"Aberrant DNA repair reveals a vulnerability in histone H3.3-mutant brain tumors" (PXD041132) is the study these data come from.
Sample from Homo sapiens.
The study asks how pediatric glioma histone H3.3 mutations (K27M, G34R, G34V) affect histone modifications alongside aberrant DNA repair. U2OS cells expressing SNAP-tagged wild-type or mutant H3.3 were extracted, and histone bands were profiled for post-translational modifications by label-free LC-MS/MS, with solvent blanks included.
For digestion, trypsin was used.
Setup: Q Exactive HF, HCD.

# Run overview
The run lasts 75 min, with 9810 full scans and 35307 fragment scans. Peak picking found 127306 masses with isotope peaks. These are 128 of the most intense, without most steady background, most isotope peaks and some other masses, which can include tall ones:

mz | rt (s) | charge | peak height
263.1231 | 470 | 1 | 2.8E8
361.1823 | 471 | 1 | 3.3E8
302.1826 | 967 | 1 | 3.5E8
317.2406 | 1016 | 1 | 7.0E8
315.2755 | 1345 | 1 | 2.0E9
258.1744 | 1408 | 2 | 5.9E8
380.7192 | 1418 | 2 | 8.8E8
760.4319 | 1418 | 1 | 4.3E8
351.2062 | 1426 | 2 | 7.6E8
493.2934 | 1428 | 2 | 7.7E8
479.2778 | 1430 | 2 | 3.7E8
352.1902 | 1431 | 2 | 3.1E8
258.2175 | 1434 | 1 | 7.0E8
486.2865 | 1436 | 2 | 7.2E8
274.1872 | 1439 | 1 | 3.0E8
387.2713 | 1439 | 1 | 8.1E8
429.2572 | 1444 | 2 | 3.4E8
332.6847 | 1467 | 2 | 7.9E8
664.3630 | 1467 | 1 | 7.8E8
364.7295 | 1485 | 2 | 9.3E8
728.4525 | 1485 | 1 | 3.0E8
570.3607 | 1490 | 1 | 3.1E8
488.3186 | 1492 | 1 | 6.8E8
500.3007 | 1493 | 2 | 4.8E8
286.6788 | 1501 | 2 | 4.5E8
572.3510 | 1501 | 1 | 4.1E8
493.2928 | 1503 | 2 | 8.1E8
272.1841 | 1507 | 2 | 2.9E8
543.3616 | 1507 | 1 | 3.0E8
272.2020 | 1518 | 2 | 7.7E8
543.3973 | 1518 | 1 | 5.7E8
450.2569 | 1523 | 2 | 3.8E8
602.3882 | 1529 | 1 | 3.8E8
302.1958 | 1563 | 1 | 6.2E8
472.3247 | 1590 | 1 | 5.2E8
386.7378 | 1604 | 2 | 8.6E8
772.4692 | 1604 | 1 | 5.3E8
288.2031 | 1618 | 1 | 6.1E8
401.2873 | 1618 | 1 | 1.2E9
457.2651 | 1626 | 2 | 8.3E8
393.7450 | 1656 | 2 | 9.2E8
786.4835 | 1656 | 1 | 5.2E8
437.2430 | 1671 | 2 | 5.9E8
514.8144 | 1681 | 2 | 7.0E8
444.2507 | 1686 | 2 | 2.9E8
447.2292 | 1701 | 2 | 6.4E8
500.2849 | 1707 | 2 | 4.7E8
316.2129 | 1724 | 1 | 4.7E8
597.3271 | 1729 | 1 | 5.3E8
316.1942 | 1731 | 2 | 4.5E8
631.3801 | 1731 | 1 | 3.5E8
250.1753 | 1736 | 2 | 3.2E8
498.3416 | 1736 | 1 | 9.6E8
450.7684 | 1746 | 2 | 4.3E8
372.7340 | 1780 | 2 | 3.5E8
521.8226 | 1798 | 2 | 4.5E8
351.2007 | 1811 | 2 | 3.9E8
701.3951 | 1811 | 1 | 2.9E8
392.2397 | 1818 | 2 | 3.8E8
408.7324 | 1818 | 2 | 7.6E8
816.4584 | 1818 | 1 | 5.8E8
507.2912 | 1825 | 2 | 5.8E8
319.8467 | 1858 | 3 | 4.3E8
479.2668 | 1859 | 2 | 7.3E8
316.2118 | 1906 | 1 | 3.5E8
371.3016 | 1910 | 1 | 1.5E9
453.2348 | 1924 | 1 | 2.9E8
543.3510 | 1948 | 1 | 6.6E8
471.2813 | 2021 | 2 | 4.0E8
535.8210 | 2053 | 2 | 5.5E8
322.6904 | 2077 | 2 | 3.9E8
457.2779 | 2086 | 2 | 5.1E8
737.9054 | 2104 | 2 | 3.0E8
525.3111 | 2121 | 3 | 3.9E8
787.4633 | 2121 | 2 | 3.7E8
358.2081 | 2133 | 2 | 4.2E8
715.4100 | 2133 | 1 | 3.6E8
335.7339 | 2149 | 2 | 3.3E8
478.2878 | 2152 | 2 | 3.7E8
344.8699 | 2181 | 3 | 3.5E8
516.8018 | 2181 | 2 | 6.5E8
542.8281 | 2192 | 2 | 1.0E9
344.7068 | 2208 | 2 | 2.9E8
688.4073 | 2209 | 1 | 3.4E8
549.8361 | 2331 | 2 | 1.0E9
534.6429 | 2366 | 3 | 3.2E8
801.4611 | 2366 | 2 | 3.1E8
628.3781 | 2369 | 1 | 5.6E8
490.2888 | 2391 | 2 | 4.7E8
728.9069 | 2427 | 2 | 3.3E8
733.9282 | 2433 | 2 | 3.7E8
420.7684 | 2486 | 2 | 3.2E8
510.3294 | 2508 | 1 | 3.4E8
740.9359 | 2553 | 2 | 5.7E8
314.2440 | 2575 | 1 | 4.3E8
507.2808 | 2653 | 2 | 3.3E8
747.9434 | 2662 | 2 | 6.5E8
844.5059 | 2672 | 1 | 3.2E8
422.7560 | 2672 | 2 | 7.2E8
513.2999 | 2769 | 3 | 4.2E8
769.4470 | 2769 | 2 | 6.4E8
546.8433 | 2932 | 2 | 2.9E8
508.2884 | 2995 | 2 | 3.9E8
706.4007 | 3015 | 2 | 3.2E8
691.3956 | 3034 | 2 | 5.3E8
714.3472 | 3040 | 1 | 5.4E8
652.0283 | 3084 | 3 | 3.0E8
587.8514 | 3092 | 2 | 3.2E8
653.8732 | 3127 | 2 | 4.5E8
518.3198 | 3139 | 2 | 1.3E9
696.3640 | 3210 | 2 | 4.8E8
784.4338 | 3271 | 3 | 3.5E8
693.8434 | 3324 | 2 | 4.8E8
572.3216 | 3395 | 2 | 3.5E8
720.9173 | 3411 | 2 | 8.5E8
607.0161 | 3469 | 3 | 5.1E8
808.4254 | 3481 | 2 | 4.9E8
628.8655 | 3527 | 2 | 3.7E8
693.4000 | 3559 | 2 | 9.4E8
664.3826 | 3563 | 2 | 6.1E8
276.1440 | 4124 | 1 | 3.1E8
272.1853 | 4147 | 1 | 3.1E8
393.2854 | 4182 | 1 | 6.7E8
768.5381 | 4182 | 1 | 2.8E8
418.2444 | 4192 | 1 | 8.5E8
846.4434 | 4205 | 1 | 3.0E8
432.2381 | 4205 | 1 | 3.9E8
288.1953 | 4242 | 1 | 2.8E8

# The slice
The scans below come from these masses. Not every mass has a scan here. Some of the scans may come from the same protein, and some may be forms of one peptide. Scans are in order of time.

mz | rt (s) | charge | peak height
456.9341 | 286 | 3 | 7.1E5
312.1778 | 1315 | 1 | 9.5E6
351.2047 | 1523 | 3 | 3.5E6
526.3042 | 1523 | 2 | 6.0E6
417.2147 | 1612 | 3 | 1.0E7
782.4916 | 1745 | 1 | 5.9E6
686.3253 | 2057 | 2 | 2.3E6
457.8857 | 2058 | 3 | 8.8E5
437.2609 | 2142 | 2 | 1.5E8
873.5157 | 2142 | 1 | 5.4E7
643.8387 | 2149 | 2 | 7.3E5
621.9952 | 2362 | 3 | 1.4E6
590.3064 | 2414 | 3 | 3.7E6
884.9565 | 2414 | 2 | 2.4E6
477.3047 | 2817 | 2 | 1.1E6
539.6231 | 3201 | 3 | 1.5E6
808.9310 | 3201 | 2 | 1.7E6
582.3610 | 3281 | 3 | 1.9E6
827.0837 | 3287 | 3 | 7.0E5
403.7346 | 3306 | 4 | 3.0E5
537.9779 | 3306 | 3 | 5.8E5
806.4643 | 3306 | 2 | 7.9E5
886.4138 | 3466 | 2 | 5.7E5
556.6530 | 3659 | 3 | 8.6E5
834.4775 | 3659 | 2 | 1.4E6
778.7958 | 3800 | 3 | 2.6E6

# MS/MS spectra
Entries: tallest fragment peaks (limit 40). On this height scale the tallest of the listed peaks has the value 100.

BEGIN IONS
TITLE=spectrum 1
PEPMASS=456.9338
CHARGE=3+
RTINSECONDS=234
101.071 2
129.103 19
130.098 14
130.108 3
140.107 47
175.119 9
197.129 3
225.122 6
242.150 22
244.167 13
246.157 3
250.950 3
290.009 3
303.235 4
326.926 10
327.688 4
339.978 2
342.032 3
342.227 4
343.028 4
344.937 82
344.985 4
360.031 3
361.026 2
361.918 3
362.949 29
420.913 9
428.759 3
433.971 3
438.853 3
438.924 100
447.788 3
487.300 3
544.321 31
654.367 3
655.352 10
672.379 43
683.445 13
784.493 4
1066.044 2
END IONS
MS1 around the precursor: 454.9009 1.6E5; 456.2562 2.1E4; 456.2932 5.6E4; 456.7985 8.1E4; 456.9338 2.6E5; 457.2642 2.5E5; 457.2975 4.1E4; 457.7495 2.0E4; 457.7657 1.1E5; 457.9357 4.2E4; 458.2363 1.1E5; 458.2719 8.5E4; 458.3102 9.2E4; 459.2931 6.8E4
Top hit: not identified

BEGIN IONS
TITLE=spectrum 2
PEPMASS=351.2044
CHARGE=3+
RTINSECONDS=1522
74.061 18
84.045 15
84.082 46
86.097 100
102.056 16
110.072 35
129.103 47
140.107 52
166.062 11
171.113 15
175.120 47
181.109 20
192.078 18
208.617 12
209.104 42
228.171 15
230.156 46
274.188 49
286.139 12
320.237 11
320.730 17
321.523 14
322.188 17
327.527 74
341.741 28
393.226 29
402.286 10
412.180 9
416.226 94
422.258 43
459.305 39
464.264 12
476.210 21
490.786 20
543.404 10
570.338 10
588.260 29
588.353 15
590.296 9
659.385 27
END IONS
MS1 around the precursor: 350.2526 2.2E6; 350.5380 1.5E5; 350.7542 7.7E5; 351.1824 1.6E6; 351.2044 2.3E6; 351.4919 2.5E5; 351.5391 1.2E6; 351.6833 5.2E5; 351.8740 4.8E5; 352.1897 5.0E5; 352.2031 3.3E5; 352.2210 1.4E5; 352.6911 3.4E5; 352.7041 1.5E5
Top hit: AHK[Propionyl]AEGKVR
P(correct): 0.90
Other candidates: none found
Assigned peaks: 175.12 is y1, 274.19 is y2, 402.29 is y3, 459.31 is y4, 230.16 is y4^2+, 588.35 is y5, 659.39 is y6, 422.26 is y7^2+, 490.79 is y8^2+, 327.53 is y8^3+, 209.10 is b2, 393.23 is b3, 464.26 is b4, 570.34 is y5-H2O, 181.11 is a2, 84.05 is E-H2O immonium, 84.08 is K-NH3 immonium, 102.06 is E immonium, 110.07 is H immonium

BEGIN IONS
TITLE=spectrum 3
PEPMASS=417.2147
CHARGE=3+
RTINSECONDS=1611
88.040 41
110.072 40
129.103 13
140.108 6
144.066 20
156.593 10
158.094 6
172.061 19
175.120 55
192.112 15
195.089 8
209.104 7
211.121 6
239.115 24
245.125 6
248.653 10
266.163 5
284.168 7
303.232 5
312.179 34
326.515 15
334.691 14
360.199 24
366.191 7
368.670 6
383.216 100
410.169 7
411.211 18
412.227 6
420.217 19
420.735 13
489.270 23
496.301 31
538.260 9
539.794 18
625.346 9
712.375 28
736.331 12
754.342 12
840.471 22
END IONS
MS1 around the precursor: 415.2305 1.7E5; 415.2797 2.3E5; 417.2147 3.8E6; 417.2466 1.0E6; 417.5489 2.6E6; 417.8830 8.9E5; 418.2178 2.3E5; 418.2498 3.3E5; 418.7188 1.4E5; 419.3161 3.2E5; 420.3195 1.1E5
Top hit: no reliable match

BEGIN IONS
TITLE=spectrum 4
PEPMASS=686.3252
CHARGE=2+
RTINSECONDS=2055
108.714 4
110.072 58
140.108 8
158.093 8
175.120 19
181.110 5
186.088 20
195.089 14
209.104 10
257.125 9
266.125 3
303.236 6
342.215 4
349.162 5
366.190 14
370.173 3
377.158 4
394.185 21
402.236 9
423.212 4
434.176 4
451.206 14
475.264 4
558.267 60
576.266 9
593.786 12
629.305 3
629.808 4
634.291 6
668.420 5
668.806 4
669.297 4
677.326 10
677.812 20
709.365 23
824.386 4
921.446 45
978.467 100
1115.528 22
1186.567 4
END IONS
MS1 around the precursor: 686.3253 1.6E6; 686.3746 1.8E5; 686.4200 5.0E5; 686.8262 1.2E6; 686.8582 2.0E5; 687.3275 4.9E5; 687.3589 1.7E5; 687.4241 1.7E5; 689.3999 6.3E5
Top hit: NAAHGPDSFASAAR
P(correct): 0.99
Other candidates: none found
Assigned peaks: 175.12 is y1, 475.26 is y5, 709.37 is y7, 824.39 is y8, 921.45 is y9, 978.47 is y10, 1115.53 is y11, 558.27 is y11^2+, 1186.57 is y12, 593.79 is y12^2+, 629.31 is y13^2+, 186.09 is b2, 257.13 is b3, 394.19 is b4, 451.21 is b5, 377.16 is b4-NH3, 434.18 is b5-NH3, 158.09 is a2, 366.19 is a4, 423.21 is a5, 677.33 is p-H2O^2+, 677.81 is p-NH3^2+, 181.11 is internal-AH-CO, 195.09 is internal-HG, 209.10 is internal-AH, 266.13 is internal-AHG, 110.07 is H immonium, 629.81 is y13^2+ iso1

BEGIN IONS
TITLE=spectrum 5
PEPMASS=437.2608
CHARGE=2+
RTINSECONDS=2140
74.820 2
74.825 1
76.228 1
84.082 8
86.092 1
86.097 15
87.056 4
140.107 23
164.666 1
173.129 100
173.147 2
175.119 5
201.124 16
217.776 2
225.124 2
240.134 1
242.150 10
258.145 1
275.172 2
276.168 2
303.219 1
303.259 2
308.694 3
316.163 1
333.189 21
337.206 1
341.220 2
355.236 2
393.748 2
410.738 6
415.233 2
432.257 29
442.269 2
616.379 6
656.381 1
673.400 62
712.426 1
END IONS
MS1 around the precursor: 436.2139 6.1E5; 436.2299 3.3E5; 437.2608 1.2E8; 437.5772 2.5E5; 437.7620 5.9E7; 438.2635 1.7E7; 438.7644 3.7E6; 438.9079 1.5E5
Top hit: SLGK[Propionyl]VGTR
P(correct): 0.90
Other candidates: none found
Assigned peaks: 175.12 is y1, 276.17 is y2, 333.19 is y3, 432.26 is y4, 616.38 is y5, 308.69 is y5^2+, 673.40 is y6, 337.21 is y6^2+, 393.75 is y7^2+, 201.12 is b2, 258.15 is b3, 442.27 is b4, 316.16 is y3-NH3, 415.23 is y4-NH3, 240.13 is b3-H2O, 173.13 is a2, 242.15 is internal-GK[Propionyl], 341.22 is internal-GK[Propionyl]V, 355.24 is internal-LGK[Propionyl], 86.10 is L/I immonium

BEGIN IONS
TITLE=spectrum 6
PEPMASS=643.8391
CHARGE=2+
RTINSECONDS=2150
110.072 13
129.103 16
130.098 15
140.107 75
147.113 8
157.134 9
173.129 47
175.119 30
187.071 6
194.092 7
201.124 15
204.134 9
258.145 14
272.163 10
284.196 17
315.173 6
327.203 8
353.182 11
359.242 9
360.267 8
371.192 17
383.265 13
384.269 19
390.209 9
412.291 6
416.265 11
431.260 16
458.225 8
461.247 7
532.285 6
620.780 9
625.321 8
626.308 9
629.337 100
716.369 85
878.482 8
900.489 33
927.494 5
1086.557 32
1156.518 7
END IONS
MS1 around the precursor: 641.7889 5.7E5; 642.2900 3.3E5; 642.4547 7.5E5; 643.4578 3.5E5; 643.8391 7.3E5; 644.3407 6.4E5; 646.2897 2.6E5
Top hit: SLGEK[Propionyl]SPAASGAR
P(correct): 0.90
Other candidates: none found
Assigned peaks: 175.12 is y1, 390.21 is y4, 461.25 is y5, 532.29 is y6, 629.34 is y7, 315.17 is y7^2+, 716.37 is y8, 900.49 is y9, 1086.56 is y11, 201.12 is b2, 258.15 is b3, 173.13 is a2, 187.07 is internal-GE, 272.16 is internal-K[Propionyl]S, 353.18 is internal-GEK[Propionyl]-H2O, 371.19 is internal-GEK[Propionyl], 458.23 is internal-GEK[Propionyl]S

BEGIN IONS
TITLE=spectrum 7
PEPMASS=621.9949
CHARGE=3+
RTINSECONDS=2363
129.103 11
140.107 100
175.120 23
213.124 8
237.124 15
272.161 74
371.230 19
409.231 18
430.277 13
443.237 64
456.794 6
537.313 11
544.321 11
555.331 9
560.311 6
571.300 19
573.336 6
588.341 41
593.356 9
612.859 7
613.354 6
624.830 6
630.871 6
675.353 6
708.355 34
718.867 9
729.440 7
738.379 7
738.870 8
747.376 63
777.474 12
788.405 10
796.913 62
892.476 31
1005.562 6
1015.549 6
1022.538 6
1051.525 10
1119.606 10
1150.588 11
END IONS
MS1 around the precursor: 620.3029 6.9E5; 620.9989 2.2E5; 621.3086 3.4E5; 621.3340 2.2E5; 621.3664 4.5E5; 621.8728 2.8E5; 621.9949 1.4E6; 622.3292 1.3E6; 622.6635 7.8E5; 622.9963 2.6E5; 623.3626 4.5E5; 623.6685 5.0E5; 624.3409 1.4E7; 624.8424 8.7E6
Top hit: SK[Propionyl]VGSTENIK[Propionyl]HQPGGGR
P(correct): 0.90
Other candidates: none found
Assigned peaks: 175.12 is y1, 443.24 is y5, 571.30 is y6, 708.36 is y7, 892.48 is y8, 1005.56 is y9, 1119.61 is y10, 560.31 is y10^2+, 624.83 is y11^2+, 675.35 is y12^2+, 718.87 is y13^2+, 747.38 is y14^2+, 796.91 is y15^2+, 272.16 is b2, 371.23 is b3, 788.41 is b14^2+, 738.38 is y14-H2O^2+, 738.87 is y14-NH3^2+

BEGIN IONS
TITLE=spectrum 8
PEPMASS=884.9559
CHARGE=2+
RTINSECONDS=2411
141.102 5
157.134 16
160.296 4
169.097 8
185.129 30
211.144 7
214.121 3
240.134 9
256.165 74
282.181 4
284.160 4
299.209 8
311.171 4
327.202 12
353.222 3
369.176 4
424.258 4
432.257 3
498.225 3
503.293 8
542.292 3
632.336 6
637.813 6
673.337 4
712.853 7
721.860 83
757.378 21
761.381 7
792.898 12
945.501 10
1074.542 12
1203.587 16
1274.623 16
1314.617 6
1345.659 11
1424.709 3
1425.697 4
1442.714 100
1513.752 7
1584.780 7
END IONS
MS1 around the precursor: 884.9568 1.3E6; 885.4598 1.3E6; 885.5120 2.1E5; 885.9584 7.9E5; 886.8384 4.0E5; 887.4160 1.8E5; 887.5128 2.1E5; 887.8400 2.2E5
Top hit: ALAAPAAEEK[Propionyl]EEAREK
P(correct): 0.90
Other candidates: none found
Assigned peaks: 432.26 is y3, 503.29 is y4, 632.34 is y5, 761.38 is y6, 945.50 is y7, 1074.54 is y8, 1203.59 is y9, 1274.62 is y10, 637.81 is y10^2+, 1345.66 is y11, 673.34 is y11^2+, 1442.71 is y12, 721.86 is y12^2+, 1513.75 is y13, 757.38 is y13^2+, 1584.78 is y14, 792.90 is y14^2+, 185.13 is b2, 256.17 is b3, 327.20 is b4, 424.26 is b5, 1424.71 is y12-H2O, 1425.70 is y12-NH3, 712.85 is y12-H2O^2+, 157.13 is a2, 299.21 is a4, 141.10 is internal-AP-CO, 169.10 is internal-AP, 240.13 is internal-AAP, 311.17 is internal-AAPA, 369.18 is internal-PAAE

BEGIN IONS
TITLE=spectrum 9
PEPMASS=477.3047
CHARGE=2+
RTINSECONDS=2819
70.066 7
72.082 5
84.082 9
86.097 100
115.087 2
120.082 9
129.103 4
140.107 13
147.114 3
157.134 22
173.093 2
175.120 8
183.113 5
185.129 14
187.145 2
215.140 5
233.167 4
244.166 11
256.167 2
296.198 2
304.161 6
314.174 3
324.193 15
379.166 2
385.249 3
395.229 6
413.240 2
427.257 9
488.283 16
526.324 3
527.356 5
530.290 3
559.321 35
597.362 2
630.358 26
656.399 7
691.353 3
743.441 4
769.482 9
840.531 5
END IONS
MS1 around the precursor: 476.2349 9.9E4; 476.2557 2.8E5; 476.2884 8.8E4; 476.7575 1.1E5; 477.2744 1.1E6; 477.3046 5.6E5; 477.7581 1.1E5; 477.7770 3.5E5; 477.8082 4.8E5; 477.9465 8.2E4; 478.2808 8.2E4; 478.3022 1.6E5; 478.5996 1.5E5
Top hit: LALEK[Propionyl]VPK
P(correct): 0.90
Other candidates: none found
Assigned peaks: 147.11 is y1, 244.17 is y2, 527.36 is y4, 656.40 is y5, 769.48 is y6, 385.25 is y6^2+, 840.53 is y7, 185.13 is b2, 427.26 is b4, 129.10 is y1-H2O, 157.13 is a2, 314.17 is internal-EK[Propionyl], 395.23 is internal-EK[Propionyl]V-H2O, 413.24 is internal-EK[Propionyl]V, 526.32 is internal-LEK[Propionyl]V, 70.07 is P immonium, 72.08 is V immonium, 84.08 is K-NH3 immonium, 86.10 is L/I immonium

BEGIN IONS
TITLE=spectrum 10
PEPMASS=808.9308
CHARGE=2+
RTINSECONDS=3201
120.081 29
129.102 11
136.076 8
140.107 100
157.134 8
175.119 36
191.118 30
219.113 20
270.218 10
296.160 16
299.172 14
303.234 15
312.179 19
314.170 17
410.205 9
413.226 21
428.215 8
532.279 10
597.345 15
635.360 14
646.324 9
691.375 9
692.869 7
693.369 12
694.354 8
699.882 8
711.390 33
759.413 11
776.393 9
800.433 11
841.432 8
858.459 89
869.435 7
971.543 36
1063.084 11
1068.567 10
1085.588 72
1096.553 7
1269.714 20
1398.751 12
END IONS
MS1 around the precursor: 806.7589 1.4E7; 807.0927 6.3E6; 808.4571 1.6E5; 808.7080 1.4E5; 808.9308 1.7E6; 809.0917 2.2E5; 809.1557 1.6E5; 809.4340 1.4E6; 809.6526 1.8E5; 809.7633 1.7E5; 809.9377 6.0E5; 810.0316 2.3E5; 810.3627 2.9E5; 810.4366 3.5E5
Top hit: AFEK[Propionyl]NIFNK[Propionyl]THR
P(correct): 0.90
Other candidates: none found
Assigned peaks: 175.12 is y1, 312.18 is y2, 413.23 is y3, 597.35 is y4, 711.39 is y5, 858.46 is y6, 971.54 is y7, 1085.59 is y8, 1269.71 is y9, 635.36 is y9^2+, 1398.75 is y10, 699.88 is y10^2+, 219.11 is b2, 532.28 is b4, 646.32 is b5, 759.41 is b6, 841.43 is y6-NH3, 1068.57 is y8-NH3, 691.38 is y10-NH3^2+, 191.12 is a2, 296.16 is internal-EK[Propionyl]-H2O, 299.17 is internal-K[Propionyl]N, 314.17 is internal-EK[Propionyl], 410.21 is internal-EK[Propionyl]N-H2O, 428.22 is internal-EK[Propionyl]N, 120.08 is F immonium

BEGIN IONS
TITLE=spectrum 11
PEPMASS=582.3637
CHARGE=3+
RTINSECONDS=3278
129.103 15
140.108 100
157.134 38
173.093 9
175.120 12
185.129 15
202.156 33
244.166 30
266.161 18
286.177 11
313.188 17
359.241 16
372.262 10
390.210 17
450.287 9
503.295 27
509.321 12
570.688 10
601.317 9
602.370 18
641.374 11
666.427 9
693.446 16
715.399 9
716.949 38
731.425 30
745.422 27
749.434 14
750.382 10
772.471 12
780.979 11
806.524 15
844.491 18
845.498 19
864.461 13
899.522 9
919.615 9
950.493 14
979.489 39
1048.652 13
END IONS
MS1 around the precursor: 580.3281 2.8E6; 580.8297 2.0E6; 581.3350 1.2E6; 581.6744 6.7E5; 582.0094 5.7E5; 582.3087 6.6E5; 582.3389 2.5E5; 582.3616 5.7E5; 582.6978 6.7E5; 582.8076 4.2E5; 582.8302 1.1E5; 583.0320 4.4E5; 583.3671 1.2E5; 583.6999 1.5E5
Top hit: K[Propionyl]QTALVELLK[Propionyl]HKPK
P(correct): 0.80
Other candidates: [Propionyl]-KQTALVELLK[Propionyl]HKPK, 0.10
These differ only in where the modification sits.
Assigned peaks for the leading candidate: 244.17 is y2, 372.26 is y3, 509.32 is y4, 693.45 is y5, 806.52 is y6, 919.62 is y7, 1048.65 is y8, 666.43 is y11^2+, 716.95 is y12^2+, 780.98 is y13^2+, 313.19 is b2, 129.10 is y1-H2O, 772.47 is y13-NH3^2+, 157.13 is a1, 286.18 is internal-TAL, 450.29 is internal-K[Propionyl]HK

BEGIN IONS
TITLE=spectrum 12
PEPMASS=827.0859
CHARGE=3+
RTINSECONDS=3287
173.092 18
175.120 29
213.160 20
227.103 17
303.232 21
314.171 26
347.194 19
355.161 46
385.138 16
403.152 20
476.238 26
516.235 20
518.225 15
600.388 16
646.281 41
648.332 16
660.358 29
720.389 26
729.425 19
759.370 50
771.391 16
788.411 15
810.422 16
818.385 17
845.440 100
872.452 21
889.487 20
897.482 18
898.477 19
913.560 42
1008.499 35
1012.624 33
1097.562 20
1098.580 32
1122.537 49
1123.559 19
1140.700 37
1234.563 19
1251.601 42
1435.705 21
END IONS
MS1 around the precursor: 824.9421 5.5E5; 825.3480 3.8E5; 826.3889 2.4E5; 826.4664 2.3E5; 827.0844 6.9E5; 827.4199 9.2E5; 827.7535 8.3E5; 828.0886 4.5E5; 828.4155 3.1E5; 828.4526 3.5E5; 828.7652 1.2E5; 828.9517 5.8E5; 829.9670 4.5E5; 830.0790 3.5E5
Top hit: ATPEQYQILK[Propionyl]ENYGQK[Propionyl]EAEK
P(correct): 0.90
Other candidates: none found
Assigned peaks: 347.19 is y3, 476.24 is y4, 660.36 is y5, 788.41 is y6, 845.44 is y7, 1008.50 is y8, 1122.54 is y9, 1251.60 is y10, 1435.71 is y11, 173.09 is b2, 771.39 is y6-NH3, 1234.56 is y10-NH3, 355.16 is internal-PEQ, 518.23 is internal-PEQY, 646.28 is internal-PEQYQ, 759.37 is internal-PEQYQI

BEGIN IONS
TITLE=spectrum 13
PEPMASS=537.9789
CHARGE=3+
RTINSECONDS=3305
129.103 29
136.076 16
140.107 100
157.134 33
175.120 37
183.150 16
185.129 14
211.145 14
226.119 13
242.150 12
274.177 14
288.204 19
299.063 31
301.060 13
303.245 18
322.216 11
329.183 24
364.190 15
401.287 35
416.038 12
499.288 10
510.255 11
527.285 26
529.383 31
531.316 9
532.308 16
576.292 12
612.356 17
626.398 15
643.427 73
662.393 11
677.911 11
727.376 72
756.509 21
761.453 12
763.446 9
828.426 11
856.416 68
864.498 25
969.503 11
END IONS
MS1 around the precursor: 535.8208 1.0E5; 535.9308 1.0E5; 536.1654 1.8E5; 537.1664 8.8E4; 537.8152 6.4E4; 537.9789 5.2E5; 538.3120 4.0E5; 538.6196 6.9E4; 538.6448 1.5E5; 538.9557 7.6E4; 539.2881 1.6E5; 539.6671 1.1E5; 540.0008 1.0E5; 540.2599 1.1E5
Top hit: IRDLNDEINKLLR
P(correct): 0.99
Other candidates: none found
Assigned peaks: 175.12 is y1, 288.20 is y2, 401.29 is y3, 529.38 is y4, 643.43 is y5, 322.22 is y5^2+, 756.51 is y6, 612.36 is b5, 727.38 is b6, 364.19 is b6^2+, 856.42 is b7, 969.50 is b8, 626.40 is y5-NH3, 828.43 is a7, 532.31 is p-NH3^3+

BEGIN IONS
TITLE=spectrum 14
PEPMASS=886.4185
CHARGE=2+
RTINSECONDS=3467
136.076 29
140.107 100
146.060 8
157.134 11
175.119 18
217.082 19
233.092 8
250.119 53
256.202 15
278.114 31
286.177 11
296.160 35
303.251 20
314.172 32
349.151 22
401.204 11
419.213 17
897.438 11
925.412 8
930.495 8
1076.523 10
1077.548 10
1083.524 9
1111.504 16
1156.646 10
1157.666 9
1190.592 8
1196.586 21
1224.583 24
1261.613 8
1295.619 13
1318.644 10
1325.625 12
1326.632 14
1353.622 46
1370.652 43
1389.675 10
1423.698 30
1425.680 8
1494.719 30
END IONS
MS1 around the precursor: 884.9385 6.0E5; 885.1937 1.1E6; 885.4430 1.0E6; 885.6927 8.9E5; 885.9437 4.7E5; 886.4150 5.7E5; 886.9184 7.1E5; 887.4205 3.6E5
Top hit: NYAGAYREWLEK[Propionyl]ES
P(correct): 0.90
Other candidates: none found
Assigned peaks: 419.21 is y3, 1295.62 is y9, 1423.70 is y11, 1494.72 is y12, 278.11 is b2, 349.15 is b3, 925.41 is b8, 1111.50 is b9, 1224.58 is b10, 1353.62 is b11, 217.08 is y2-H2O, 401.20 is y3-H2O, 250.12 is a2, 1196.59 is a10, 1325.63 is a11, 286.18 is internal-EK[Propionyl]-CO, 296.16 is internal-EK[Propionyl]-H2O, 314.17 is internal-EK[Propionyl], 136.08 is Y immonium, 1326.63 is a11 iso1

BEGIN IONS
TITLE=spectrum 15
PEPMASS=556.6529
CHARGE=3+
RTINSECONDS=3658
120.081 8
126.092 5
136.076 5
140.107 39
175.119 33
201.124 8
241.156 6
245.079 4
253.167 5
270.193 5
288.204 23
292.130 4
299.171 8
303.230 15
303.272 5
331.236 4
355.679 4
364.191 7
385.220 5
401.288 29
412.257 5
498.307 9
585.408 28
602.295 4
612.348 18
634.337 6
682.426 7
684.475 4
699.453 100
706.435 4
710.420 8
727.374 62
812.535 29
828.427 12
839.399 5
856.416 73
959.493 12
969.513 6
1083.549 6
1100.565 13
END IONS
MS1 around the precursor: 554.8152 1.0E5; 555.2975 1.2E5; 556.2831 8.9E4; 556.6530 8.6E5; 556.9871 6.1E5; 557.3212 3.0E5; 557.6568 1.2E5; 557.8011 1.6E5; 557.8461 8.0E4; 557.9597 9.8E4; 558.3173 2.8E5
Against scan 13, this peptide measures about 56.02 Da heavier. Recurring here: that scan's b5, b6, b6^2+, b7, y1, y2 and y3. Moved by the same mass: that scan's y4 to 585.41, y5 to 699.45, y6 to 812.54.
Top hit: IRDLNDEINK[Propionyl]LLR
P(correct): 0.90
Other candidates: none found
Assigned peaks: 175.12 is y1, 288.20 is y2, 401.29 is y3, 585.41 is y4, 699.45 is y5, 812.54 is y6, 270.19 is b2, 385.22 is b3, 498.31 is b4, 612.35 is b5, 727.37 is b6, 364.19 is b6^2+, 856.42 is b7, 1083.55 is b9, 634.34 is b10^2+, 682.43 is y5-NH3, 253.17 is b2-NH3, 355.68 is b6-NH3^2+, 839.40 is b7-NH3, 828.43 is a7, 245.08 is internal-DE, 299.17 is internal-NK[Propionyl], 412.26 is internal-INK[Propionyl]

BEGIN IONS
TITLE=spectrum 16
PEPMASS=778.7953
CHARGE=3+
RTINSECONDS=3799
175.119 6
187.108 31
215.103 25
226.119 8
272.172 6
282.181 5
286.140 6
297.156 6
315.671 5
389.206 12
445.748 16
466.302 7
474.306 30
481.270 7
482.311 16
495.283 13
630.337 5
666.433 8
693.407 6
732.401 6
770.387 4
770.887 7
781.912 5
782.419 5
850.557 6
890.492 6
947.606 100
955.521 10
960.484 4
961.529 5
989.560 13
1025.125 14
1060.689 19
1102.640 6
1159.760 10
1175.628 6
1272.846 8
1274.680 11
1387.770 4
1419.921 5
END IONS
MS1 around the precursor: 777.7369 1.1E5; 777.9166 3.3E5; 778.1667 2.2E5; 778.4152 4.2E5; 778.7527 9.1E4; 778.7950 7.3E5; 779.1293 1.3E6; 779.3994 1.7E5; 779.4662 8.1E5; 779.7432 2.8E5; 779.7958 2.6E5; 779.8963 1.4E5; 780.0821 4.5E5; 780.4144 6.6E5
Top hit: DVAPQAPVHFLVIPK[Propionyl]K[Propionyl]PIPR
P(correct): 0.90
Other candidates: none found
Assigned peaks: 175.12 is y1, 272.17 is y2, 482.31 is y4, 666.43 is y5, 850.56 is y6, 947.61 is y7, 474.31 is y7^2+, 1060.69 is y8, 1159.76 is y9, 1272.85 is y10, 1419.92 is y11, 1025.13 is y17^2+, 215.10 is b2, 286.14 is b3, 1175.63 is b11, 1274.68 is b12, 1387.77 is b13, 187.11 is a2, 226.12 is internal-PQ, 282.18 is internal-PK[Propionyl], 297.16 is internal-APQ, 466.30 is internal-PK[Propionyl]K[Propionyl], 630.34 is internal-PQAPVH, 693.41 is internal-PVHFLV

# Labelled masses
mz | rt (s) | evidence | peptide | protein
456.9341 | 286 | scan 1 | unknown | -
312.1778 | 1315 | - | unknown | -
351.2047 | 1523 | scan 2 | AHK[Propionyl]AEGKVR | PRDX5
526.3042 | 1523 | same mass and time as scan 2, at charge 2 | AHK[Propionyl]AEGKVR | PRDX5
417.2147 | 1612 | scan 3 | unknown | -
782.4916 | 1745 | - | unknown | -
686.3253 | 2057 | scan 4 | NAAHGPDSFASAAR | NME7
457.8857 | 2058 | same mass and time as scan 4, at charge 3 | NAAHGPDSFASAAR | NME7
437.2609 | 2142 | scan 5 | SLGK[Propionyl]VGTR | ALB of Bos taurus, a contaminant
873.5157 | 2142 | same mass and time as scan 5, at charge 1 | SLGK[Propionyl]VGTR | ALB of Bos taurus, a contaminant
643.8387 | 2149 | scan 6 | SLGEK[Propionyl]SPAASGAR | SURF6
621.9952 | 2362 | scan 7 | SK[Propionyl]VGSTENIK[Propionyl]HQPGGGR | MAP4
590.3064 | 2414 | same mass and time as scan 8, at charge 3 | ALAAPAAEEK[Propionyl]EEAREK | SLC7A5
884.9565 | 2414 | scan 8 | ALAAPAAEEK[Propionyl]EEAREK | SLC7A5
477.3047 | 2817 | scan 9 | LALEK[Propionyl]VPK | PI4K2A
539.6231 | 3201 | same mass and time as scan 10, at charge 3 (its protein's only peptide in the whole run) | AFEK[Propionyl]NIFNK[Propionyl]THR | COPZ1 (rests on one peptide)
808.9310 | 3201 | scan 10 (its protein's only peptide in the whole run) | AFEK[Propionyl]NIFNK[Propionyl]THR | COPZ1 (rests on one peptide)
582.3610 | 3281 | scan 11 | K[Propionyl]QTALVELLK[Propionyl]HKPK (site uncertain) | ALB of Bos taurus, a contaminant
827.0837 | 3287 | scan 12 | ATPEQYQILK[Propionyl]ENYGQK[Propionyl]EAEK | FDPS
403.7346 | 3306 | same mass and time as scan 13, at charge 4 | IRDLNDEINKLLR | ISY1
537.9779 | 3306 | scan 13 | IRDLNDEINKLLR | ISY1
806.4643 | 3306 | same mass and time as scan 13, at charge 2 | IRDLNDEINKLLR | ISY1
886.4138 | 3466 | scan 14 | NYAGAYREWLEK[Propionyl]ES | TSTD1
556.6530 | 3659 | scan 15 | IRDLNDEINK[Propionyl]LLR | ISY1
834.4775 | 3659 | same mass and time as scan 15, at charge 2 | IRDLNDEINK[Propionyl]LLR | ISY1
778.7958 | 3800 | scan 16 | DVAPQAPVHFLVIPK[Propionyl]K[Propionyl]PIPR | HINT2

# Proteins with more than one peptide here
- Scans 5 and 11: 2 peptides of Albumin (ALB, P02769, Bos taurus), a common contaminant. These scans cover residues 452-459 and 548-561 of its 607 residues.